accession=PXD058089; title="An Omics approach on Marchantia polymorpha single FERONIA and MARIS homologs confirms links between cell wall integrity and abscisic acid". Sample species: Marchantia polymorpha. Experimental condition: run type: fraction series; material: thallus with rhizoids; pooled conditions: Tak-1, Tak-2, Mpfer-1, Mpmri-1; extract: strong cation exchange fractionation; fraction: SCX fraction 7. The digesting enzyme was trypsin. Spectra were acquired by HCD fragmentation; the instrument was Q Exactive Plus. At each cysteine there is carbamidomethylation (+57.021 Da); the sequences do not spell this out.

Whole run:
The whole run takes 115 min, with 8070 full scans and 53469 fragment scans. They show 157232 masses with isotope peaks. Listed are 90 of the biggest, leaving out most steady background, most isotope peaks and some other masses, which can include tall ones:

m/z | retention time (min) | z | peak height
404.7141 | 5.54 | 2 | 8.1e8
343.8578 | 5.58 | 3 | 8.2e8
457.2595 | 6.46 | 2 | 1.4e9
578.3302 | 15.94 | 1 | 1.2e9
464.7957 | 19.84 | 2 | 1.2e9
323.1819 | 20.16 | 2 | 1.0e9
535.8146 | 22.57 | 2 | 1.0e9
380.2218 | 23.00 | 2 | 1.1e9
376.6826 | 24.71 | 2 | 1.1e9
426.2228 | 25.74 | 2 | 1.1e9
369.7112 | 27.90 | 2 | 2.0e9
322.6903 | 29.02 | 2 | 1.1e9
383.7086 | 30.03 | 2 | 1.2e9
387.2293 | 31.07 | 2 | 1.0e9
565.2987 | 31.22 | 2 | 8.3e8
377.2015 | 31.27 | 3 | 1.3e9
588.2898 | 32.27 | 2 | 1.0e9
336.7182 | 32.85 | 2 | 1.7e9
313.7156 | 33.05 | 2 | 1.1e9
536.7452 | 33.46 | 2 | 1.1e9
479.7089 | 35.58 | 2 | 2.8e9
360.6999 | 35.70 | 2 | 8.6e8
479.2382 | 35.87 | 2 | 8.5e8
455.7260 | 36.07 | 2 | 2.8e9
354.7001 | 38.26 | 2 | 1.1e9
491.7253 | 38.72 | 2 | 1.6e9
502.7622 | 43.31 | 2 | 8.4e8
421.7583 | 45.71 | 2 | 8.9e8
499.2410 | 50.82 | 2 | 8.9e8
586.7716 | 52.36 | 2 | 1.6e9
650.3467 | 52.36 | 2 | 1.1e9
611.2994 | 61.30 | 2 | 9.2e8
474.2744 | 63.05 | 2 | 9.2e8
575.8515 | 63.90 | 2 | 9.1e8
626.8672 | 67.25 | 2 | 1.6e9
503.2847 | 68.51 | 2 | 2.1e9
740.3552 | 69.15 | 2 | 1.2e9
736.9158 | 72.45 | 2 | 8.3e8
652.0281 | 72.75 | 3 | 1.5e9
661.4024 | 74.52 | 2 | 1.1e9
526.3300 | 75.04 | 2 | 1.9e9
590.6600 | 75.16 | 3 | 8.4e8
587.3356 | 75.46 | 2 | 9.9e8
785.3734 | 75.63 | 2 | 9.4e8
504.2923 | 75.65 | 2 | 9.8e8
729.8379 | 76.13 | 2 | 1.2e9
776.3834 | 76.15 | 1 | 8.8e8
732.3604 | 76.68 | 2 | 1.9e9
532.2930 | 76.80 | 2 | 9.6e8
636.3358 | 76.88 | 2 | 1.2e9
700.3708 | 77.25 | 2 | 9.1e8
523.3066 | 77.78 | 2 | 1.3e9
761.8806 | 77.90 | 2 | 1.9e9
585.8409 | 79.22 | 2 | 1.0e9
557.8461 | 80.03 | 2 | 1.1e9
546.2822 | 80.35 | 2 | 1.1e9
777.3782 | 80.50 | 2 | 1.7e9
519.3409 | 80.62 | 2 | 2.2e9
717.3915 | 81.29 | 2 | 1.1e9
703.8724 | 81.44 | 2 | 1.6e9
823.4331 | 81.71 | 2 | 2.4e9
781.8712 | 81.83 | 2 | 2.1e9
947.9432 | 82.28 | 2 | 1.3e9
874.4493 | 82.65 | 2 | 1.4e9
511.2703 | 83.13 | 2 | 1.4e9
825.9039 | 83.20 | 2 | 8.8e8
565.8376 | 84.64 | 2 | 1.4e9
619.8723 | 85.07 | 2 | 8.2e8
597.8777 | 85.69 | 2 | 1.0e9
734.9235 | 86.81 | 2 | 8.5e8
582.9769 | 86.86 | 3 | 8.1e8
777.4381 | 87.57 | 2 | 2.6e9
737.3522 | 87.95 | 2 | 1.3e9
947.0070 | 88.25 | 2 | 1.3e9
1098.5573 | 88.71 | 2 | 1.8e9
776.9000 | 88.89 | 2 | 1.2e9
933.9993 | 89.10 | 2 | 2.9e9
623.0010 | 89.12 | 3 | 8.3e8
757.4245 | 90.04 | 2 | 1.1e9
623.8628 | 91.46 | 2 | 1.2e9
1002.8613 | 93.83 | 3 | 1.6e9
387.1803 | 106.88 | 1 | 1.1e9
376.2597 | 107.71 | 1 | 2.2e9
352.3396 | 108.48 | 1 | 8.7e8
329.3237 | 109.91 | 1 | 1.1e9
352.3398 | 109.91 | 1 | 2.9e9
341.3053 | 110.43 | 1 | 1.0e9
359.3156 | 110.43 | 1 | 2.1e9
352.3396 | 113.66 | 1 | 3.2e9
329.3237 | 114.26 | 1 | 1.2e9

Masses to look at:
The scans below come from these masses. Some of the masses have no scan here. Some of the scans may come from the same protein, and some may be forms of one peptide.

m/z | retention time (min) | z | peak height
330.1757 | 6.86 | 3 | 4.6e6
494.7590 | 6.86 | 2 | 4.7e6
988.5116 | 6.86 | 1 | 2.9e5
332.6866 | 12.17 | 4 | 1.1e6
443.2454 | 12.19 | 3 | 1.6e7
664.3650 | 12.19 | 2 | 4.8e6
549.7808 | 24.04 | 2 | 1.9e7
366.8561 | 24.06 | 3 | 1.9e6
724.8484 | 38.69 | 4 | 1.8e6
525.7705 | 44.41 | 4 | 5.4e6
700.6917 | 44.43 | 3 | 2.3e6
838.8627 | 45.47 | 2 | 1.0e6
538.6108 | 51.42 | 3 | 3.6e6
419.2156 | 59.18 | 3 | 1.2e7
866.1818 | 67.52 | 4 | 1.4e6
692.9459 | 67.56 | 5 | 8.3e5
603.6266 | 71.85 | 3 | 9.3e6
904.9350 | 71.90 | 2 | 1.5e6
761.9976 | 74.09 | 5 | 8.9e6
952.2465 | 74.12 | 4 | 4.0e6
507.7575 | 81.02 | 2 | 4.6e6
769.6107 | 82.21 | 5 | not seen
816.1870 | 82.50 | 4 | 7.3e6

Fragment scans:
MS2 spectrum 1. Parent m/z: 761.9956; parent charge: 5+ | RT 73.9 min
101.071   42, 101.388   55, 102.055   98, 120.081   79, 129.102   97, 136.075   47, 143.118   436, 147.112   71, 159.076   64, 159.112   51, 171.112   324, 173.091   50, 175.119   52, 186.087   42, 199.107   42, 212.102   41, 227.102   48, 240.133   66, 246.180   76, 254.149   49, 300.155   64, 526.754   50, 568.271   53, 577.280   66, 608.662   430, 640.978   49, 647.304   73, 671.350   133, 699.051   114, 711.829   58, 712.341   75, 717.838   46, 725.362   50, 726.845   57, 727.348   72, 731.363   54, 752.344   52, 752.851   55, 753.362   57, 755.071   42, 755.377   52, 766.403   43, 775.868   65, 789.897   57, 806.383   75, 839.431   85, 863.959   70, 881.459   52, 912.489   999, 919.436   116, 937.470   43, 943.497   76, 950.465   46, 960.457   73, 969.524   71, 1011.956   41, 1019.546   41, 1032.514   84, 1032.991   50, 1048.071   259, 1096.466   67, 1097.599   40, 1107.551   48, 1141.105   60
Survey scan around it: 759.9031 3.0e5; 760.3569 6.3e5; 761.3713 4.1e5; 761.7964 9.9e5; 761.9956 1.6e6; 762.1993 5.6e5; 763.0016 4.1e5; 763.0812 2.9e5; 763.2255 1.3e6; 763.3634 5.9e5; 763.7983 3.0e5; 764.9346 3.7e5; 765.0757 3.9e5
Peptide candidates:
1. GLEPPRVEASAEDTASVGTIPPVSKDEKPTEAAVEVK with an M+2 precursor 90%
Source protein: C2H2-type domain-containing protein (AXG93_93s1050, A0A176WS62)
Peak identities:
  102.055 E immonium
  129.102 y1-H2O
  143.118 a2
  147.112 y1
  159.076 int(AS)
  171.112 b2
  173.091 int(TA)
  199.107 int(PT)
  227.102 int(EP)
  246.180 y2
  300.155 b3
  608.662 y17+++
  699.051 y20+++
  717.838 b14-H2O++
  726.845 b14++
  727.348 b14++ isotope
  753.362 b15-H2O++
  863.959 y16++
  912.489 y17++
  943.497 y9
  1019.546 y19++
  1048.071 y20++
  1097.599 y21++
  1141.105 y22++

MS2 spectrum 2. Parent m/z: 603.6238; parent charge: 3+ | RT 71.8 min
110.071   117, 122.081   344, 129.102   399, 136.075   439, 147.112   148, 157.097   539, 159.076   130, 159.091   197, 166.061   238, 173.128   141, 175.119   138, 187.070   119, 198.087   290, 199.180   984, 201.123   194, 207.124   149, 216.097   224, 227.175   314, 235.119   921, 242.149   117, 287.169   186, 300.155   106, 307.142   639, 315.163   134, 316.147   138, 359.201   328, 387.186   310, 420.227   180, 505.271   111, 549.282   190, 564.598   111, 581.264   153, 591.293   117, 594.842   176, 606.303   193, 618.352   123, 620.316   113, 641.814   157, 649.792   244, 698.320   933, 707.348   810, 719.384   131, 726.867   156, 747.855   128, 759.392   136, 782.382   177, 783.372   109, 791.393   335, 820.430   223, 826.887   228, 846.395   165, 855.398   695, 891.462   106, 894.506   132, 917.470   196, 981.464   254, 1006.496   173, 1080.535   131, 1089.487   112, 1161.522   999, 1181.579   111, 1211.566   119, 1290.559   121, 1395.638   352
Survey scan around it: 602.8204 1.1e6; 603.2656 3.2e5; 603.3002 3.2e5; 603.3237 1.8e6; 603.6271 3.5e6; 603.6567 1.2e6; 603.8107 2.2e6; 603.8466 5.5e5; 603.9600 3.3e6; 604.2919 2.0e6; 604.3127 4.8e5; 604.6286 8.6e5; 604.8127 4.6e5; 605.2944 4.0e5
Peptide candidates:
1. VGSAVPHPDDDIWICK 99%
Source protein: C2H2-type domain-containing protein (AXG93_93s1050, A0A176WS62)
Peak identities:
  110.071 H immonium
  129.102 a2
  147.112 y1
  157.097 b2
  159.091 W immonium
  198.087 int(GSA-H2O)
  216.097 int(GSA)
  287.169 a4
  307.142 y2
  315.163 b4
  420.227 y3
  581.264 y9++
  606.303 y4
  649.792 y10++
  698.320 y11++
  719.384 y5
  747.855 y12++
  783.372 y13++
  826.887 y14++
  846.395 y15-H2O++
  855.398 y15++
  1161.522 y9
  1395.638 y11
Likely also present: IIEGLTTVTDM(ox)SDKLR (3+), giving y1 175.119, b2 227.175, y5 618.352, y8 981.464, y9 1080.535, y10 1181.579

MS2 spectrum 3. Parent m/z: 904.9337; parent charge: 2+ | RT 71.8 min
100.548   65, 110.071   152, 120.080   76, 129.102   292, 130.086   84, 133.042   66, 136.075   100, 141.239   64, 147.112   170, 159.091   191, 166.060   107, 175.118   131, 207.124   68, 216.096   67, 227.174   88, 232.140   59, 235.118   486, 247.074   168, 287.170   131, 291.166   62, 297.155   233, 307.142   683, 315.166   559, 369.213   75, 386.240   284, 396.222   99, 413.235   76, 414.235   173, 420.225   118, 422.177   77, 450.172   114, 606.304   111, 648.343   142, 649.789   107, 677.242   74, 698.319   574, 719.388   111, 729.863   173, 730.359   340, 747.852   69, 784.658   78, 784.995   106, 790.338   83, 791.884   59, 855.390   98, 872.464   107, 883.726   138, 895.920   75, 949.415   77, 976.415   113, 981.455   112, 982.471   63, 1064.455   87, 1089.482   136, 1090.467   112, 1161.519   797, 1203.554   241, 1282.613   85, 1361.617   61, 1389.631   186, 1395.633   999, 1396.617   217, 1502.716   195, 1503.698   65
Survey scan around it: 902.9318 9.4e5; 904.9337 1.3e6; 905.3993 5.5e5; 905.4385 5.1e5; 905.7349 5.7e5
Same neutral mass as scan 2, at another charge and at about the same time. Shared peaks include that scan's y4, y5, y9, y10++, y11, y11++, y12++ and y15++.
Peptide candidates:
1. VGSAVPHPDDDIWICK 99%
Source protein: C2H2-type domain-containing protein (AXG93_93s1050, A0A176WS62)
Peak identities:
  110.071 H immonium
  129.102 a2
  130.086 y1-NH3
  133.042 C(cam) immonium
  147.112 y1
  159.091 W immonium
  207.124 int(PH-CO)
  216.096 int(GSA)
  235.118 int(PH)
  287.170 a4
  297.155 b4-H2O
  307.142 y2
  315.166 b4
  386.240 a5
  396.222 b5-H2O
  414.235 b5
  420.225 y3
  606.304 y4
  648.343 b7
  649.789 y10++
  698.319 y11++
  719.388 y5
  747.852 y12++
  855.390 y15++
  895.920 precursor-H2O++
  1064.455 y8
  1090.467 b11
  1161.519 y9
  1203.554 b12
  1389.631 b13
  1395.633 y11
  1502.716 b14

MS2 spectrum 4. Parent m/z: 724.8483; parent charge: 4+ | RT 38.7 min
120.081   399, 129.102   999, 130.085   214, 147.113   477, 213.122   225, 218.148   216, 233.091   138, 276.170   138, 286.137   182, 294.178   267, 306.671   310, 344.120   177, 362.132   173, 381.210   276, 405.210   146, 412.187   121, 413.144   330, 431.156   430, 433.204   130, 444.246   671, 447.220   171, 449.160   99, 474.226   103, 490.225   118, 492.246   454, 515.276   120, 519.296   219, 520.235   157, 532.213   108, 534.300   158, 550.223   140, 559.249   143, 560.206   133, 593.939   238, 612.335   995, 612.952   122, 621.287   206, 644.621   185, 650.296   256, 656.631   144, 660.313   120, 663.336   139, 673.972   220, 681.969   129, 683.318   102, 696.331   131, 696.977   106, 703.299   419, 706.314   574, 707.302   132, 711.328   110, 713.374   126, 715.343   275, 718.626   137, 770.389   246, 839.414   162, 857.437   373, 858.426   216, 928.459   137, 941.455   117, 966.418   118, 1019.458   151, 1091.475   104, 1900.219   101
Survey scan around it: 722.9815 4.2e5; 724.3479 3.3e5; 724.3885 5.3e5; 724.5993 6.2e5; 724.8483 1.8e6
Peptide candidates:
1. NDKPVESAAKVEHEEDTSASGTPAPEAK with an M+2 precursor 90%
Source protein: C2H2-type domain-containing protein (AXG93_93s1050, A0A176WS62)
Peak identities:
  129.102 y1-H2O
  130.085 y1-NH3
  147.113 y1
  218.148 y2
  306.671 y6++
  444.246 y4
  515.276 y5
  612.335 y6
  683.318 b6
  713.374 y7
  770.389 y8
  839.414 y9-H2O
  857.437 y9
  928.459 y10
  1019.458 b19++
  1091.475 b21++

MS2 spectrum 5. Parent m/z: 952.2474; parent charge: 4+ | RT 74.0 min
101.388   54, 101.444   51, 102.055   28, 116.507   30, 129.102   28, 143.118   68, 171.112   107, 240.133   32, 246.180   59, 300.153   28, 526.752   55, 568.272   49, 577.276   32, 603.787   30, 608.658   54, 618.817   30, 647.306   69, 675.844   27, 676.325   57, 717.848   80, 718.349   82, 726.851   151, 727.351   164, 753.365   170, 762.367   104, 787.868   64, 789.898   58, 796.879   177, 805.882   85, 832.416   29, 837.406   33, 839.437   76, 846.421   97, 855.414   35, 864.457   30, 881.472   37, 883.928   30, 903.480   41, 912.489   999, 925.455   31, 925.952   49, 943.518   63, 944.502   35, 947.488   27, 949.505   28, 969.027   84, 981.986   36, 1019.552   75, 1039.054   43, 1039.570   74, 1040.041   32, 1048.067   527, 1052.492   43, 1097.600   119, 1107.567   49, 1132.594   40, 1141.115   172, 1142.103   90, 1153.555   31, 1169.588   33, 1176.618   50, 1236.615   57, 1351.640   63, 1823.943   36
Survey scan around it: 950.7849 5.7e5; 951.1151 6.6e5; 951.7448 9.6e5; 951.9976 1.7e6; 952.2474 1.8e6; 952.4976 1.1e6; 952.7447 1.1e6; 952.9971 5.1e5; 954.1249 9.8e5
Peptide candidates:
1. GLEPPRVEASAEDTASVGTIPPVSKDEKPTEAAVEVK with an M+2 precursor 90%
Source protein: C2H2-type domain-containing protein (AXG93_93s1050, A0A176WS62)
Peak identities:
  102.055 E immonium
  129.102 y1-H2O
  143.118 a2
  171.112 b2
  246.180 y2
  300.153 b3
  608.658 y17+++
  618.817 b12++
  676.325 b13++
  717.848 b14-H2O++
  718.349 b14-H2O++ isotope
  726.851 b14++
  727.351 b14++ isotope
  753.365 b15-H2O++
  762.367 b15++
  796.879 b16-H2O++
  805.882 b16++
  846.421 b17-H2O++
  855.414 b17++
  883.928 b18++
  903.480 y17-H2O++
  912.489 y17++
  925.455 b19-H2O++
  925.952 b19-H2O++ isotope
  943.518 y9
  947.488 precursor-NH3++++
  949.505 b9
  969.027 y18++
  981.986 b20-H2O++
  1019.552 y19++
  1039.054 y20-H2O++
  1048.067 y20++
  1097.600 y21++
  1107.567 b11
  1132.594 y22-NH3++
  1141.115 y22++
  1176.618 y23++
  1236.615 b12
  1351.640 b13
  1823.943 y17

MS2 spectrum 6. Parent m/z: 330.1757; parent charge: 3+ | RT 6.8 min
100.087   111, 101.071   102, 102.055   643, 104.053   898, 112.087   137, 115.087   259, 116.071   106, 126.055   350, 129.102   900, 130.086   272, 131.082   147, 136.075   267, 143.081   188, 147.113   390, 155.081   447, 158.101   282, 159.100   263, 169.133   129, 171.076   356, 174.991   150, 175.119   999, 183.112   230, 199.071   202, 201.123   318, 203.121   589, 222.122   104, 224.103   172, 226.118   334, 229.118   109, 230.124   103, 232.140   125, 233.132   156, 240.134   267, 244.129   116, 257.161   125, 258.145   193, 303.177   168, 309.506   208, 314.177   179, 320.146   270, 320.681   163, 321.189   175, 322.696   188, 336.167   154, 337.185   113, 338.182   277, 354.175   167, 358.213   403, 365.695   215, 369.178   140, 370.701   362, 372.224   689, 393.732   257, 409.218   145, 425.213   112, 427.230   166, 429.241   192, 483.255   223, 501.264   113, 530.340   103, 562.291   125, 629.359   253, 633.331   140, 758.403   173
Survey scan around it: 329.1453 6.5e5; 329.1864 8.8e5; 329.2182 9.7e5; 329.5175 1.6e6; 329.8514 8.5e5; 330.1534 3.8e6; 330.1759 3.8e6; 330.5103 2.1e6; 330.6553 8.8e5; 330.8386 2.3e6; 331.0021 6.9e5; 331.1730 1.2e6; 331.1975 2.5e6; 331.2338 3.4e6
Peptide candidates:
1. MVEKEPQK 99%
Source protein: C2H2-type domain-containing protein (AXG93_93s1050, A0A176WS62)
Peak identities:
  101.071 Q immonium
  102.055 E immonium
  104.053 M immonium
  129.102 y1-H2O
  130.086 y1-NH3
  147.113 y1
  203.121 a2
  257.161 y2-H2O
  258.145 y2-NH3
  370.701 y6-H2O++
  372.224 y3
  429.241 y7++
  483.255 y4-H2O
  501.264 y4
  629.359 y5
  758.403 y6

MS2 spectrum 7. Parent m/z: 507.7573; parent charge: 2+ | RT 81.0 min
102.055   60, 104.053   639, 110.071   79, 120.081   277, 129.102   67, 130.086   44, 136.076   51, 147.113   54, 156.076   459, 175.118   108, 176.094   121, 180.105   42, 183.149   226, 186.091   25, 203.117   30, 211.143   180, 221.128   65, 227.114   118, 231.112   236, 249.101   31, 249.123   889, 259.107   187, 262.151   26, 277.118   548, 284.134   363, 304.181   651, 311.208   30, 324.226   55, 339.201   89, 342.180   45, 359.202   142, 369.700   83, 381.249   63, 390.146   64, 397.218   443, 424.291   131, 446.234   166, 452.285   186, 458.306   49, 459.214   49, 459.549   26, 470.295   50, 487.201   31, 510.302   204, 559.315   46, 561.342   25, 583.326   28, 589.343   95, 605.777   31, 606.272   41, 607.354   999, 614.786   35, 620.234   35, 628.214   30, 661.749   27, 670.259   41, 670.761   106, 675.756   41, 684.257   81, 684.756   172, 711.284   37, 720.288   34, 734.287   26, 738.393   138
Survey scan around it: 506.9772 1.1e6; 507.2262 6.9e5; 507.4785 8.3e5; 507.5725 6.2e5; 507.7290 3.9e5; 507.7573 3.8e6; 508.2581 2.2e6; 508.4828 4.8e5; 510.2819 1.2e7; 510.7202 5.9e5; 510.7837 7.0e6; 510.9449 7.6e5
Peptide candidates:
1. EFMPLLGAH 99%
Source protein: C2H2-type domain-containing protein (AXG93_93s1050, A0A176WS62)
Peak identities:
  102.055 a1
  104.053 M immonium
  110.071 H immonium
  120.081 F immonium
  156.076 y1
  183.149 int(PL-CO)
  211.143 int(PL)
  227.114 y2
  249.123 a2
  259.107 b2-H2O
  277.118 b2
  284.134 y3
  304.181 y6++
  324.226 int(PLL)
  369.700 y7++
  381.249 int(PLLG)
  390.146 b3-H2O
  397.218 y4
  452.285 int(PLLGA)
  487.201 b4-H2O
  510.302 y5
  607.354 y6
  738.393 y7

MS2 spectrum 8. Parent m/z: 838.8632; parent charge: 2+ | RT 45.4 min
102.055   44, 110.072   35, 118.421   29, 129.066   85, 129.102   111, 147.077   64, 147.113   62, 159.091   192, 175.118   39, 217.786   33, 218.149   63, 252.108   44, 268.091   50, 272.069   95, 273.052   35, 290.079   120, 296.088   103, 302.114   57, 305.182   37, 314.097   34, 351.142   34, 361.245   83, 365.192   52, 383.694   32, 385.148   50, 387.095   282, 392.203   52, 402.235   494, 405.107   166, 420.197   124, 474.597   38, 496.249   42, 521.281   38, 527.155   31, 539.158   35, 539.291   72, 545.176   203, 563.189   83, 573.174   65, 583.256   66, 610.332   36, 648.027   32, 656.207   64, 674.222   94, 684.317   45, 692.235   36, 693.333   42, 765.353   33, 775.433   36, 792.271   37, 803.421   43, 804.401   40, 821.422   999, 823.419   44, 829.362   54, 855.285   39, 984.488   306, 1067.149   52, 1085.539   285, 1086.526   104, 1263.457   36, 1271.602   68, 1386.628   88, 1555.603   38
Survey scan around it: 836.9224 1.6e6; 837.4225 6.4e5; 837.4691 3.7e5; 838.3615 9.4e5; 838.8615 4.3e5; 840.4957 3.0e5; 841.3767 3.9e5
Peptide candidates:
1. ECDWTYPNAHPSAK with an M+1 precursor 99%
Source protein: C2H2-type domain-containing protein (AXG93_93s1050, A0A176WS62)
Peak identities:
  102.055 a1
  110.072 H immonium
  129.102 y1-H2O
  147.113 y1
  159.091 W immonium
  218.149 y2
  272.069 b2-H2O
  290.079 b2
  302.114 int(DW)
  305.182 y3
  387.095 b3-H2O
  402.235 y4
  405.107 b3
  420.197 int(PNAH)
  521.281 y5-H2O
  539.291 y5
  563.189 int(CDWT)
  573.174 b4-H2O
  610.332 y6
  674.222 b5-H2O
  692.235 b5
  803.421 y8-H2O
  804.401 y8-NH3
  821.422 y8
  829.362 precursor-H2O++
  855.285 b6
  984.488 y9
  1085.539 y10
  1271.602 y11
  1386.628 y12

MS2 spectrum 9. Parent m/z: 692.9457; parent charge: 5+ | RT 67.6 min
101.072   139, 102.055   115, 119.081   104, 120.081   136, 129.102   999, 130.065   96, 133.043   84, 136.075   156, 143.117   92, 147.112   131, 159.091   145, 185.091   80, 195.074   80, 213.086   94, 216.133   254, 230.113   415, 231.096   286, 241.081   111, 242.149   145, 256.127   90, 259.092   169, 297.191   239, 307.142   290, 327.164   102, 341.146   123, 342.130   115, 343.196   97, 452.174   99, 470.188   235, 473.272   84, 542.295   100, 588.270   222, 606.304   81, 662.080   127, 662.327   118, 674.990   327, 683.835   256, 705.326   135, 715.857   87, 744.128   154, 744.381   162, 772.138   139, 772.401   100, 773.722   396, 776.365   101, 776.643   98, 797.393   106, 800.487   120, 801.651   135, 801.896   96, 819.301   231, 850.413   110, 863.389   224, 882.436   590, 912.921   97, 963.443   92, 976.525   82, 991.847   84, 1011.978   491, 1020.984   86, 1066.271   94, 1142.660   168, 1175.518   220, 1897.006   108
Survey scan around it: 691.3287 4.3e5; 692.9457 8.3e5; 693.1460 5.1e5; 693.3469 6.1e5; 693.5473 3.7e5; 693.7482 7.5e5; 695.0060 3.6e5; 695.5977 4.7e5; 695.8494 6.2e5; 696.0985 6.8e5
Peptide candidates:
1. EETQISKPSAAPAKPTVSSAAPHPEDDIWICK 90%
Source protein: C2H2-type domain-containing protein (AXG93_93s1050, A0A176WS62)
Peak identities:
  101.072 Q immonium
  102.055 a1
  129.102 y1-H2O
  133.043 C(cam) immonium
  147.112 y1
  159.091 W immonium
  185.091 int(PS)
  216.133 int(SK)
  230.113 int(TQ)
  231.096 a2
  241.081 b2-H2O
  242.149 int(QI)
  256.127 int(PSA)
  259.092 b2
  297.191 int(PAK)
  307.142 y2
  327.164 int(PSAA)
  342.130 b3-H2O
  343.196 int(TQI)
  470.188 b4-H2O
  588.270 y9++
  606.304 y4
  674.990 y18+++
  705.326 y11++
  773.722 y21+++
  776.365 y13++
  797.393 y22+++
  863.389 y15++
  882.436 y25+++
  912.921 y16++
  963.443 y17++
  991.847 y28+++
  1011.978 y18++
  1175.518 y9

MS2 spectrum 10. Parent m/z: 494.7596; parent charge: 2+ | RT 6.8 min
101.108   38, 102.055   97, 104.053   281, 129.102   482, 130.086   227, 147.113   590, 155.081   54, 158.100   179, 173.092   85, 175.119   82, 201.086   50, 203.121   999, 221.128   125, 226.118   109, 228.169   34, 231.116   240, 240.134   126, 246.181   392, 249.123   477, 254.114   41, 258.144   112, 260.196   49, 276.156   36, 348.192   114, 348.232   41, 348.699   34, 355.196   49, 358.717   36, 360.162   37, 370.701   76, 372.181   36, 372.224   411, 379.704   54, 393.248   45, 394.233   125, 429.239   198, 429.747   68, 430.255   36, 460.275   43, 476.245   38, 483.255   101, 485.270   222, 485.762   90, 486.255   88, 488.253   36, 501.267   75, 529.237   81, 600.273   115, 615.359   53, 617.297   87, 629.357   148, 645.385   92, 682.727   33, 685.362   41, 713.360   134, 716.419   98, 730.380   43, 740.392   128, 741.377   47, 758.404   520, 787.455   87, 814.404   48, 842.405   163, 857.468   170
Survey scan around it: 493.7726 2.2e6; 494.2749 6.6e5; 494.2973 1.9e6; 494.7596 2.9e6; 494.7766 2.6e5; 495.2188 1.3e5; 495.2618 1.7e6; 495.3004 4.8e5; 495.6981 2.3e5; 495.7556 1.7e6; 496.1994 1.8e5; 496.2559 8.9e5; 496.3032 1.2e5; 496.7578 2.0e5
The same neutral mass as scan 6, in a different charge state and at about the same time. Shared peaks include scan 6's y1, y3, y4, y5, y6 and y7++.
Peptide candidates:
1. MVEKEPQK 99%
Source protein: C2H2-type domain-containing protein (AXG93_93s1050, A0A176WS62)
Peak identities:
  101.108 K immonium
  102.055 E immonium
  104.053 M immonium
  129.102 y1-H2O
  130.086 y1-NH3
  147.113 y1
  203.121 a2
  226.118 int(PQ)
  231.116 b2
  258.144 y2-NH3
  355.196 y3-NH3
  360.162 b3
  370.701 y6-H2O++
  372.224 y3
  379.704 y6++
  429.239 y7++
  483.255 y4-H2O
  486.255 int(VEKE)
  488.253 b4
  501.267 y4
  600.273 b5-NH3
  617.297 b5
  629.357 y5
  740.392 y6-H2O
  741.377 y6-NH3
  758.404 y6
  842.405 b7
  857.468 y7

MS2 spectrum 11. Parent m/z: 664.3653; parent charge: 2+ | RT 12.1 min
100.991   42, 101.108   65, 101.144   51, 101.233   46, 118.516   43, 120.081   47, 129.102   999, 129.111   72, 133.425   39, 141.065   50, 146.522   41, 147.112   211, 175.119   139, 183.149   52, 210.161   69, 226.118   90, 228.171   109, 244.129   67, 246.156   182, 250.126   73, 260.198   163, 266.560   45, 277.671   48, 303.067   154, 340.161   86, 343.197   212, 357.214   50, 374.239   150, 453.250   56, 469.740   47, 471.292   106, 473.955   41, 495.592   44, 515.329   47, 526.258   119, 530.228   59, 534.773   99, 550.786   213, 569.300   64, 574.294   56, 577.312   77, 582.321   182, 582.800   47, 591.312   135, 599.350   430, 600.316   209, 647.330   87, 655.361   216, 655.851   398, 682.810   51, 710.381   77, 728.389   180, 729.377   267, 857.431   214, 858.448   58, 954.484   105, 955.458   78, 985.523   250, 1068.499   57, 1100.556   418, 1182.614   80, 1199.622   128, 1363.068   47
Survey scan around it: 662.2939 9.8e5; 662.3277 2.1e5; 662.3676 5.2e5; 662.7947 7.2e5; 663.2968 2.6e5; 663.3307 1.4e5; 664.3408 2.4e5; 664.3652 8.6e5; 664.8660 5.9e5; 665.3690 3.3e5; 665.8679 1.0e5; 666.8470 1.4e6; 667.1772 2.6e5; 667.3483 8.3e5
Peptide candidates:
1. KVDKEEPQNLK 99%
Source protein: C2H2-type domain-containing protein (AXG93_93s1050, A0A176WS62)
Peak identities:
  101.108 a1
  129.102 y1-H2O
  147.112 y1
  210.161 b2-H2O
  226.118 int(PQ)
  228.171 b2
  244.129 int(DK)
  260.198 y2
  340.161 int(PQN)
  343.197 b3
  357.214 y3-NH3
  374.239 y3
  471.292 b4
  526.258 b9-NH3++
  534.773 b9++
  550.786 y9++
  582.321 b5-H2O
  582.800 b10-NH3++
  591.312 b10++
  599.350 y5
  600.316 y10++
  655.361 precursor-H2O++
  655.851 precursor-NH3++
  710.381 y6-H2O
  728.389 y6
  729.377 b6
  857.431 y7
  954.484 b8
  985.523 y8
  1100.556 y9
  1199.622 y10

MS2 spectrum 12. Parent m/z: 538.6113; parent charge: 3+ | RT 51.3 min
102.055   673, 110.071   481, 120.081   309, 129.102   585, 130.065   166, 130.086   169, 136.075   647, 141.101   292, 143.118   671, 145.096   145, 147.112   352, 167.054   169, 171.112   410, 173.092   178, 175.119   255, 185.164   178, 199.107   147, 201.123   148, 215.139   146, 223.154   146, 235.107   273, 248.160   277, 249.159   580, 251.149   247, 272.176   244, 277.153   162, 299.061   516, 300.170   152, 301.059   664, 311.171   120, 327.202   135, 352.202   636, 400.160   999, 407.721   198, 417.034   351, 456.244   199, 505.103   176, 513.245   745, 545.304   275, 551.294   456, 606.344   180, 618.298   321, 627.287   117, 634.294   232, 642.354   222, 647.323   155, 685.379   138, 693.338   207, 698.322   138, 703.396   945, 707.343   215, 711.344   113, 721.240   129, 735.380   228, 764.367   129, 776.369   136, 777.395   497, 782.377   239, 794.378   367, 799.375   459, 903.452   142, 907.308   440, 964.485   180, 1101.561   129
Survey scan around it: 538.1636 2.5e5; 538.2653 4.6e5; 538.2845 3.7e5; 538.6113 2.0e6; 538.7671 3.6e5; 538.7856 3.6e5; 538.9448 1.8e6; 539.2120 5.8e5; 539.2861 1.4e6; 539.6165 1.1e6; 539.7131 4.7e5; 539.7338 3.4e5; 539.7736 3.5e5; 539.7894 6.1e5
Peptide candidates:
1. DFHLPTAEPTKETK 99%
Source protein: C2H2-type domain-containing protein (AXG93_93s1050, A0A176WS62)
Peak identities:
  102.055 E immonium
  110.071 H immonium
  120.081 F immonium
  129.102 y1-H2O
  130.086 y1-NH3
  147.112 y1
  235.107 a2
  248.160 y2
  327.202 int(PTK)
  352.202 y6++
  400.160 b3
  407.721 y7-H2O++
  456.244 int(EPTK)
  513.245 b4
  551.294 y10++
  606.344 y5
  685.379 y6-H2O
  693.338 b6-H2O
  703.396 y6
  711.344 b6
  764.367 b7-H2O
  782.377 b7

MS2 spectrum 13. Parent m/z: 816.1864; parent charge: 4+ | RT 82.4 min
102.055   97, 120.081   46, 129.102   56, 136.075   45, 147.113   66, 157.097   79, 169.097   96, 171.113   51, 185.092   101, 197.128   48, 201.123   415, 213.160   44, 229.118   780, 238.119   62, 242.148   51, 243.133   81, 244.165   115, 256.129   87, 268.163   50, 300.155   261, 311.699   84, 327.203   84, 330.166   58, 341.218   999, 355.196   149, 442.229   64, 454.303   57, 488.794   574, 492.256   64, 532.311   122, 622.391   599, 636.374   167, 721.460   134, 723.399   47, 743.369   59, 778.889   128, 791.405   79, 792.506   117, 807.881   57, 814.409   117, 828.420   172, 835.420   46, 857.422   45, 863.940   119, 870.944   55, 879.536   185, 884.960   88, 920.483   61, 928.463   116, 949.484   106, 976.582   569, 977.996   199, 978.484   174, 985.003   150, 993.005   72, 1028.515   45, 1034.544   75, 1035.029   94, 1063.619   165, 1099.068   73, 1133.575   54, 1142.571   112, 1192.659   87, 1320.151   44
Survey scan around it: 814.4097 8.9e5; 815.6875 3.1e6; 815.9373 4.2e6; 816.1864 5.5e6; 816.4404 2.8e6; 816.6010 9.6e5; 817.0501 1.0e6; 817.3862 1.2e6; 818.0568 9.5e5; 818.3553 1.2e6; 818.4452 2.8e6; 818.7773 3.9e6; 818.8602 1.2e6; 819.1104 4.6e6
Peptide candidates:
1. VEAPVASHPGPEEAKDVAAVLESPSAVPALPPK with an M+2 precursor 99%
Source protein: C2H2-type domain-containing protein (AXG93_93s1050, A0A176WS62)
Peak identities:
  102.055 E immonium
  129.102 y1-H2O
  147.113 y1
  157.097 int(SP-CO)
  169.097 int(AP)
  171.113 y3++
  185.092 int(SP)
  197.128 int(PV)
  201.123 a2
  213.160 int(VL)
  229.118 b2
  238.119 int(PSA-H2O)
  242.148 int(VAA)
  243.133 int(LE)
  244.165 y2
  256.129 int(PSA)
  268.163 int(APV)
  300.155 b3
  311.699 y6++
  330.166 int(LES)
  341.218 y3
  355.196 int(PVAS)
  454.303 y4
  488.794 y10++
  492.256 int(PVASH)
  532.311 y11++
  622.391 y6
  721.460 y7
  791.405 b8
  792.506 y8
  857.422 b17++
  879.536 y9
  928.463 b19++
  976.582 y10
  977.996 b20++
  1034.544 b21++
  1063.619 y11
  1099.068 b22++
  1133.575 b23-H2O++
  1142.571 b23++
  1192.659 y12

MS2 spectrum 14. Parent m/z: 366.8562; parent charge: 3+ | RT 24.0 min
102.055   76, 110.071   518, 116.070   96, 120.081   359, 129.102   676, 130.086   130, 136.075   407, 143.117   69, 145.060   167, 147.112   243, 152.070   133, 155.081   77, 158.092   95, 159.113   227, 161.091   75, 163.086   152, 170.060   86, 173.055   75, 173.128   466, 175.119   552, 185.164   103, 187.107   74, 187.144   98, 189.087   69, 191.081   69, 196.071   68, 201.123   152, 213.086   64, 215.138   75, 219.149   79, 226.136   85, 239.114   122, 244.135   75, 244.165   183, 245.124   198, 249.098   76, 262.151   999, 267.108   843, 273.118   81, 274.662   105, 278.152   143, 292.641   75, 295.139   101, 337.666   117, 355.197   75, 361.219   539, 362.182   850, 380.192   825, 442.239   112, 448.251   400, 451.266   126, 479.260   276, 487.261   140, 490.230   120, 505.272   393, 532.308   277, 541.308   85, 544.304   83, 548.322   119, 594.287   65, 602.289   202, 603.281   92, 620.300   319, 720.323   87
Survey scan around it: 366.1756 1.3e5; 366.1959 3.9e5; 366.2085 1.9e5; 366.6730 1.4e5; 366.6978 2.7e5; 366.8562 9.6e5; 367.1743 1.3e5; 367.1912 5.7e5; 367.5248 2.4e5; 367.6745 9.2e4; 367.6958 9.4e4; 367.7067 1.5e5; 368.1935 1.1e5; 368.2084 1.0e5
Peptide candidates:
1. HELVN(deam)GSVSR 99%
Source protein: C2H2-type domain-containing protein (AXG93_93s1050, A0A176WS62)
Peak identities:
  102.055 E immonium
  110.071 H immonium
  145.060 int(GS)
  158.092 y1-NH3
  159.113 int(SV-CO)
  173.055 int(N(deam)G)
  175.119 y1
  187.107 int(SV)
  239.114 a2
  244.135 y5-H2O++
  245.124 y2-NH3
  249.098 b2-H2O
  262.151 y2
  267.108 b2
  361.219 y3
  362.182 b3-H2O
  380.192 b3
  448.251 y4
  451.266 a4
  479.260 b4
  487.261 y5-H2O
  505.272 y5
  594.287 b5
  602.289 y6-H2O
  620.300 y6
  720.323 b7-H2O

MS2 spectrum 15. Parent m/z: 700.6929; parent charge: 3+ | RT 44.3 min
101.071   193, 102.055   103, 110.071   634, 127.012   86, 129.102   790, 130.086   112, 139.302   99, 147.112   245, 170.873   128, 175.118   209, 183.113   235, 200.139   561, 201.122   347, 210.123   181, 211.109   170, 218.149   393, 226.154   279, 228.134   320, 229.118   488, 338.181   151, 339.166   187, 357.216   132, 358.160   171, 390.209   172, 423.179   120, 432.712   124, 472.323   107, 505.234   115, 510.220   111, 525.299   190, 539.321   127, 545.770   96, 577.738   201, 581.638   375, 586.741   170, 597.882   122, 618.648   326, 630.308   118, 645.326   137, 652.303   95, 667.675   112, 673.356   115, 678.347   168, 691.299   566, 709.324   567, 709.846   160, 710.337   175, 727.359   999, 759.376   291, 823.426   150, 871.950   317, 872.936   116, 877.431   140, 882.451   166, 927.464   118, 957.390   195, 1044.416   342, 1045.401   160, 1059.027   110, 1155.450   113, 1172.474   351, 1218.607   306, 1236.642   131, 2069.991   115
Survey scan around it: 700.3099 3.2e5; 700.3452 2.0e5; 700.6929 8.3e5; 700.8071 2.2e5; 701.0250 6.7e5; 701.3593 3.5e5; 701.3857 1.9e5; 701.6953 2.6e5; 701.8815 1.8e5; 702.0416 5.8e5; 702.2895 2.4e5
Peptide candidates:
1. VEEPKVEAPVASHPGPEEAK 99%
Source protein: C2H2-type domain-containing protein (AXG93_93s1050, A0A176WS62)
Peak identities:
  102.055 E immonium
  110.071 H immonium
  129.102 y1-H2O
  130.086 y1-NH3
  147.112 y1
  200.139 y2-H2O
  201.122 a2
  211.109 b2-H2O
  218.149 y2
  226.154 int(PK)
  229.118 b2
  358.160 b3
  432.712 y8++
  510.220 int(PGPEE)
  525.299 int(PKVEA)
  581.638 y17+++
  630.308 y6
  645.326 y13++
  678.347 b13-H2O++
  709.846 y14++
  710.337 y7-NH3
  727.359 y7
  759.376 y15++
  823.426 y16++
  871.950 y17++
  877.431 b17++
  882.451 b8
  927.464 y18-H2O++
  1218.607 y12
  1236.642 b12

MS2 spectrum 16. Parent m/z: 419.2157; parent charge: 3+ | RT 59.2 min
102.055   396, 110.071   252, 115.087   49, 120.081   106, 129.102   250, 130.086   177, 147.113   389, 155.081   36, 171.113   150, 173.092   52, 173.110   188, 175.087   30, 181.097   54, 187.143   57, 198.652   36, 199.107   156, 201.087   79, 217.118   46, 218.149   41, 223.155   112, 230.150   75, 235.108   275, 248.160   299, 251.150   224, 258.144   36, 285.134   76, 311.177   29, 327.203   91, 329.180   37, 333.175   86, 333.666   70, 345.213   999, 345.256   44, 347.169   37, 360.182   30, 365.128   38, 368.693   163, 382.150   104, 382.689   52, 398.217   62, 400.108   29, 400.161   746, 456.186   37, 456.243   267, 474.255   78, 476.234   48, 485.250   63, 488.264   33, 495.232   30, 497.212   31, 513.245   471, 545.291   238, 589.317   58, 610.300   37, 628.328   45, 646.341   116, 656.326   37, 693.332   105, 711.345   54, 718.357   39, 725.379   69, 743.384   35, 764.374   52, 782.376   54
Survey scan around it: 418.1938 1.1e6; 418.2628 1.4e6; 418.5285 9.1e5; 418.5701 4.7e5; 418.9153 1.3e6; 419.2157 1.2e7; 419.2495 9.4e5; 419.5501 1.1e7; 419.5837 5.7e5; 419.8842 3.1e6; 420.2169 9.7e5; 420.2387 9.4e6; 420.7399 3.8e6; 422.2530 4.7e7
Compared with scan 12, the neutral mass is about 358.19 Da lighter. Recurring here: that scan's b3, b4, b6, b7, y1 and y2. Moved by the same mass, divided by the ion's charge: scan 12's y6 to 345.213 (y3 here), y6++ to 173.110 (y3++ here).
Peptide candidates:
1. DFHLPTAEPTK 99%
Source protein: C2H2-type domain-containing protein (AXG93_93s1050, A0A176WS62)
Peak identities:
  102.055 E immonium
  110.071 H immonium
  120.081 F immonium
  129.102 y1-H2O
  130.086 y1-NH3
  147.113 y1
  155.081 int(TA-H2O)
  171.113 int(PT-CO)
  173.092 int(TA)
  173.110 y3++
  181.097 int(PT-H2O)
  199.107 int(PT)
  201.087 int(AE)
  223.155 int(HL-CO)
  230.150 y2-H2O
  235.108 a2
  248.160 y2
  251.150 int(HL)
  285.134 int(FH)
  327.203 y3-H2O
  345.213 y3
  347.169 b6-H2O++
  382.150 b3-H2O
  382.689 b7-H2O++
  398.217 int(FHL)
  400.161 b3
  456.243 y4-H2O
  474.255 y4
  485.250 a4
  488.264 y9-H2O++
  495.232 b4-H2O
  513.245 b4
  545.291 y5
  610.300 b5
  628.328 y6-H2O
  646.341 y6
  693.332 b6-H2O
  711.345 b6
  725.379 y7-H2O
  764.374 b7-H2O
  782.376 b7

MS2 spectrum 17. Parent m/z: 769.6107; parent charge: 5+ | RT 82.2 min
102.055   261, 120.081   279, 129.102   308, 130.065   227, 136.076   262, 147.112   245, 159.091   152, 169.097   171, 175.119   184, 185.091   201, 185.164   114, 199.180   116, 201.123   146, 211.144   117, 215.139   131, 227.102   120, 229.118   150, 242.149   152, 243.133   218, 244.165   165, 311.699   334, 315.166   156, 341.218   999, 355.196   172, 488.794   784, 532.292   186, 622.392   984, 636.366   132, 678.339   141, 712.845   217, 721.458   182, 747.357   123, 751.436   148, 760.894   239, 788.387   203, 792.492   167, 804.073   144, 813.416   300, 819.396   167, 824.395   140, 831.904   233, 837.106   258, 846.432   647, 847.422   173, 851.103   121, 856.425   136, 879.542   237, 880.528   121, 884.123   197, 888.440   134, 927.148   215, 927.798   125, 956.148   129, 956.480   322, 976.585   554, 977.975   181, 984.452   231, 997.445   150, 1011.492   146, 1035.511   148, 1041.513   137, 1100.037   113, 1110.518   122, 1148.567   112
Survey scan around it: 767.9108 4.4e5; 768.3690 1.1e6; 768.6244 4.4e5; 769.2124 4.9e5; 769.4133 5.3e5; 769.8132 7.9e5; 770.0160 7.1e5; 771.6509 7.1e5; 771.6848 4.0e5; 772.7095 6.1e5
Peptide candidates:
1. VEEPKVEAPVASHPGPEEAKDVAAVLESPSAVPALPPK with an M+2 precursor 90%
Source protein: C2H2-type domain-containing protein (AXG93_93s1050, A0A176WS62)
Peak identities:
  102.055 E immonium
  129.102 y1-H2O
  147.112 y1
  169.097 int(AP)
  185.091 int(SP)
  201.123 a2
  211.144 int(LP)
  215.139 int(LE-CO)
  227.102 int(EP)
  229.118 b2
  242.149 int(VAA)
  243.133 int(LE)
  244.165 y2
  311.699 y6++
  315.166 int(AKD)
  341.218 y3
  355.196 int(EPK)
  488.794 y10++
  622.392 y6
  678.339 b13-H2O++
  721.458 y7
  792.492 y8
  813.416 b24+++
  846.432 b25+++
  879.542 y9
  884.123 b26+++
  927.148 b27+++
  956.148 b28+++
  956.480 b28+++ isotope
  976.585 y10
  1041.513 b20++
  1148.567 b22++

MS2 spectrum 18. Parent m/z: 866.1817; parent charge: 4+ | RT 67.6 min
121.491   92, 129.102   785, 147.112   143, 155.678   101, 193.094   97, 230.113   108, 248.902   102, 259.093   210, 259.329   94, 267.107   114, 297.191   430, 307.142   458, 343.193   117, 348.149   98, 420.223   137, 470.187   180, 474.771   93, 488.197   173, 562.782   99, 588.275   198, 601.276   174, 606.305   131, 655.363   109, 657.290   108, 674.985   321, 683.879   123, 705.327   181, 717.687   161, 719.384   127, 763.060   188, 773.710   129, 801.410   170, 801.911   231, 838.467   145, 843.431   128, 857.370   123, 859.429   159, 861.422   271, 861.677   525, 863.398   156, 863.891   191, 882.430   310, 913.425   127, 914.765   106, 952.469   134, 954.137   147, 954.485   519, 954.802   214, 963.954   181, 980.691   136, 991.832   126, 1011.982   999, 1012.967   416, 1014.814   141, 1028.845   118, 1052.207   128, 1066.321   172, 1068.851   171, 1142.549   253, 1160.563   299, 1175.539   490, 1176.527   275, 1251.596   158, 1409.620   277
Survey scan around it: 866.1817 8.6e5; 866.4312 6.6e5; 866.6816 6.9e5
Peptide candidates:
1. EETQISKPSAAPAKPTVSSAAPHPEDDIWICK with an M+1 precursor 90%
Source protein: C2H2-type domain-containing protein (AXG93_93s1050, A0A176WS62)
Peak identities:
  129.102 y1-H2O
  147.112 y1
  230.113 int(TQ)
  259.093 b2
  297.191 int(PAK)
  307.142 y2
  343.193 int(TQI)
  420.223 y3
  470.187 b4-H2O
  488.197 b4
  562.782 b11-H2O++
  588.275 y9++
  601.276 b5
  606.305 y4
  674.985 y18+++
  705.327 y11++
  717.687 y19+++
  719.384 y5
  773.710 y21+++
  801.410 y30++++
  861.422 precursor-H2O++++
  861.677 precursor-NH3++++
  863.398 y15++
  882.430 y25+++
  914.765 b27+++
  952.469 b28+++
  954.137 y27+++
  991.832 y28+++
  1011.982 y18++
  1052.207 b30+++
  1142.549 b11
  1175.539 y9

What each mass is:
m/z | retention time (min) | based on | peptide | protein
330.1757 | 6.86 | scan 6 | MVEKEPQK | C2H2-type domain-containing protein (A0A176WS62)
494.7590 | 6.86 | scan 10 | MVEKEPQK | C2H2-type domain-containing protein (A0A176WS62)
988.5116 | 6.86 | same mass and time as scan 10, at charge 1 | MVEKEPQK | C2H2-type domain-containing protein (A0A176WS62)
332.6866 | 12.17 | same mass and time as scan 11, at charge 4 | KVDKEEPQNLK | C2H2-type domain-containing protein (A0A176WS62)
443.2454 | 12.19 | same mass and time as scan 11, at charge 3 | KVDKEEPQNLK | C2H2-type domain-containing protein (A0A176WS62)
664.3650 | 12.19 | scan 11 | KVDKEEPQNLK | C2H2-type domain-containing protein (A0A176WS62)
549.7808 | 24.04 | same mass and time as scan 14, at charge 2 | HELVN(deam)GSVSR | C2H2-type domain-containing protein (A0A176WS62)
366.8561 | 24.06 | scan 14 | HELVN(deam)GSVSR | C2H2-type domain-containing protein (A0A176WS62)
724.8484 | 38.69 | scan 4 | NDKPVESAAKVEHEEDTSASGTPAPEAK with an M+2 precursor | C2H2-type domain-containing protein (A0A176WS62)
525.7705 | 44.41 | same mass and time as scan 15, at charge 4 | VEEPKVEAPVASHPGPEEAK | C2H2-type domain-containing protein (A0A176WS62)
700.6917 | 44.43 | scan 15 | VEEPKVEAPVASHPGPEEAK | C2H2-type domain-containing protein (A0A176WS62)
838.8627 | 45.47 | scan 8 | ECDWTYPNAHPSAK with an M+1 precursor | C2H2-type domain-containing protein (A0A176WS62)
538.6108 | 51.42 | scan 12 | DFHLPTAEPTKETK | C2H2-type domain-containing protein (A0A176WS62)
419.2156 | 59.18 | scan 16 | DFHLPTAEPTK | C2H2-type domain-containing protein (A0A176WS62)
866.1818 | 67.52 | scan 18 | EETQISKPSAAPAKPTVSSAAPHPEDDIWICK with an M+1 precursor | C2H2-type domain-containing protein (A0A176WS62)
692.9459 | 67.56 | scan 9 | EETQISKPSAAPAKPTVSSAAPHPEDDIWICK | C2H2-type domain-containing protein (A0A176WS62)
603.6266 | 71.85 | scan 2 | VGSAVPHPDDDIWICK | C2H2-type domain-containing protein (A0A176WS62)
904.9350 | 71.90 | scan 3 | VGSAVPHPDDDIWICK | C2H2-type domain-containing protein (A0A176WS62)
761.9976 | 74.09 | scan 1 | GLEPPRVEASAEDTASVGTIPPVSKDEKPTEAAVEVK with an M+2 precursor | C2H2-type domain-containing protein (A0A176WS62)
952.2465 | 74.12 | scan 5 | GLEPPRVEASAEDTASVGTIPPVSKDEKPTEAAVEVK with an M+2 precursor | C2H2-type domain-containing protein (A0A176WS62)
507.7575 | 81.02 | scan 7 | EFMPLLGAH | C2H2-type domain-containing protein (A0A176WS62)
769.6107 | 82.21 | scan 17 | VEEPKVEAPVASHPGPEEAKDVAAVLESPSAVPALPPK with an M+2 precursor | C2H2-type domain-containing protein (A0A176WS62)
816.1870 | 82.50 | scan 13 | VEAPVASHPGPEEAKDVAAVLESPSAVPALPPK with an M+2 precursor | C2H2-type domain-containing protein (A0A176WS62)

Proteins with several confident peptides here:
- Scans 1, 2, 3, 4, 5, 6, 7, 8, 9, 10, 11, 12, 13, 14, 15, 16, 17 and 18: 14 peptides of C2H2-type domain-containing protein (AXG93_93s1050, A0A176WS62). These scans cover residues 195-204, 421-436, 591-622, 710-746, 763-773, 921-956, 985-998, 1059-1110 and 1200-1208 of its 1338 residues.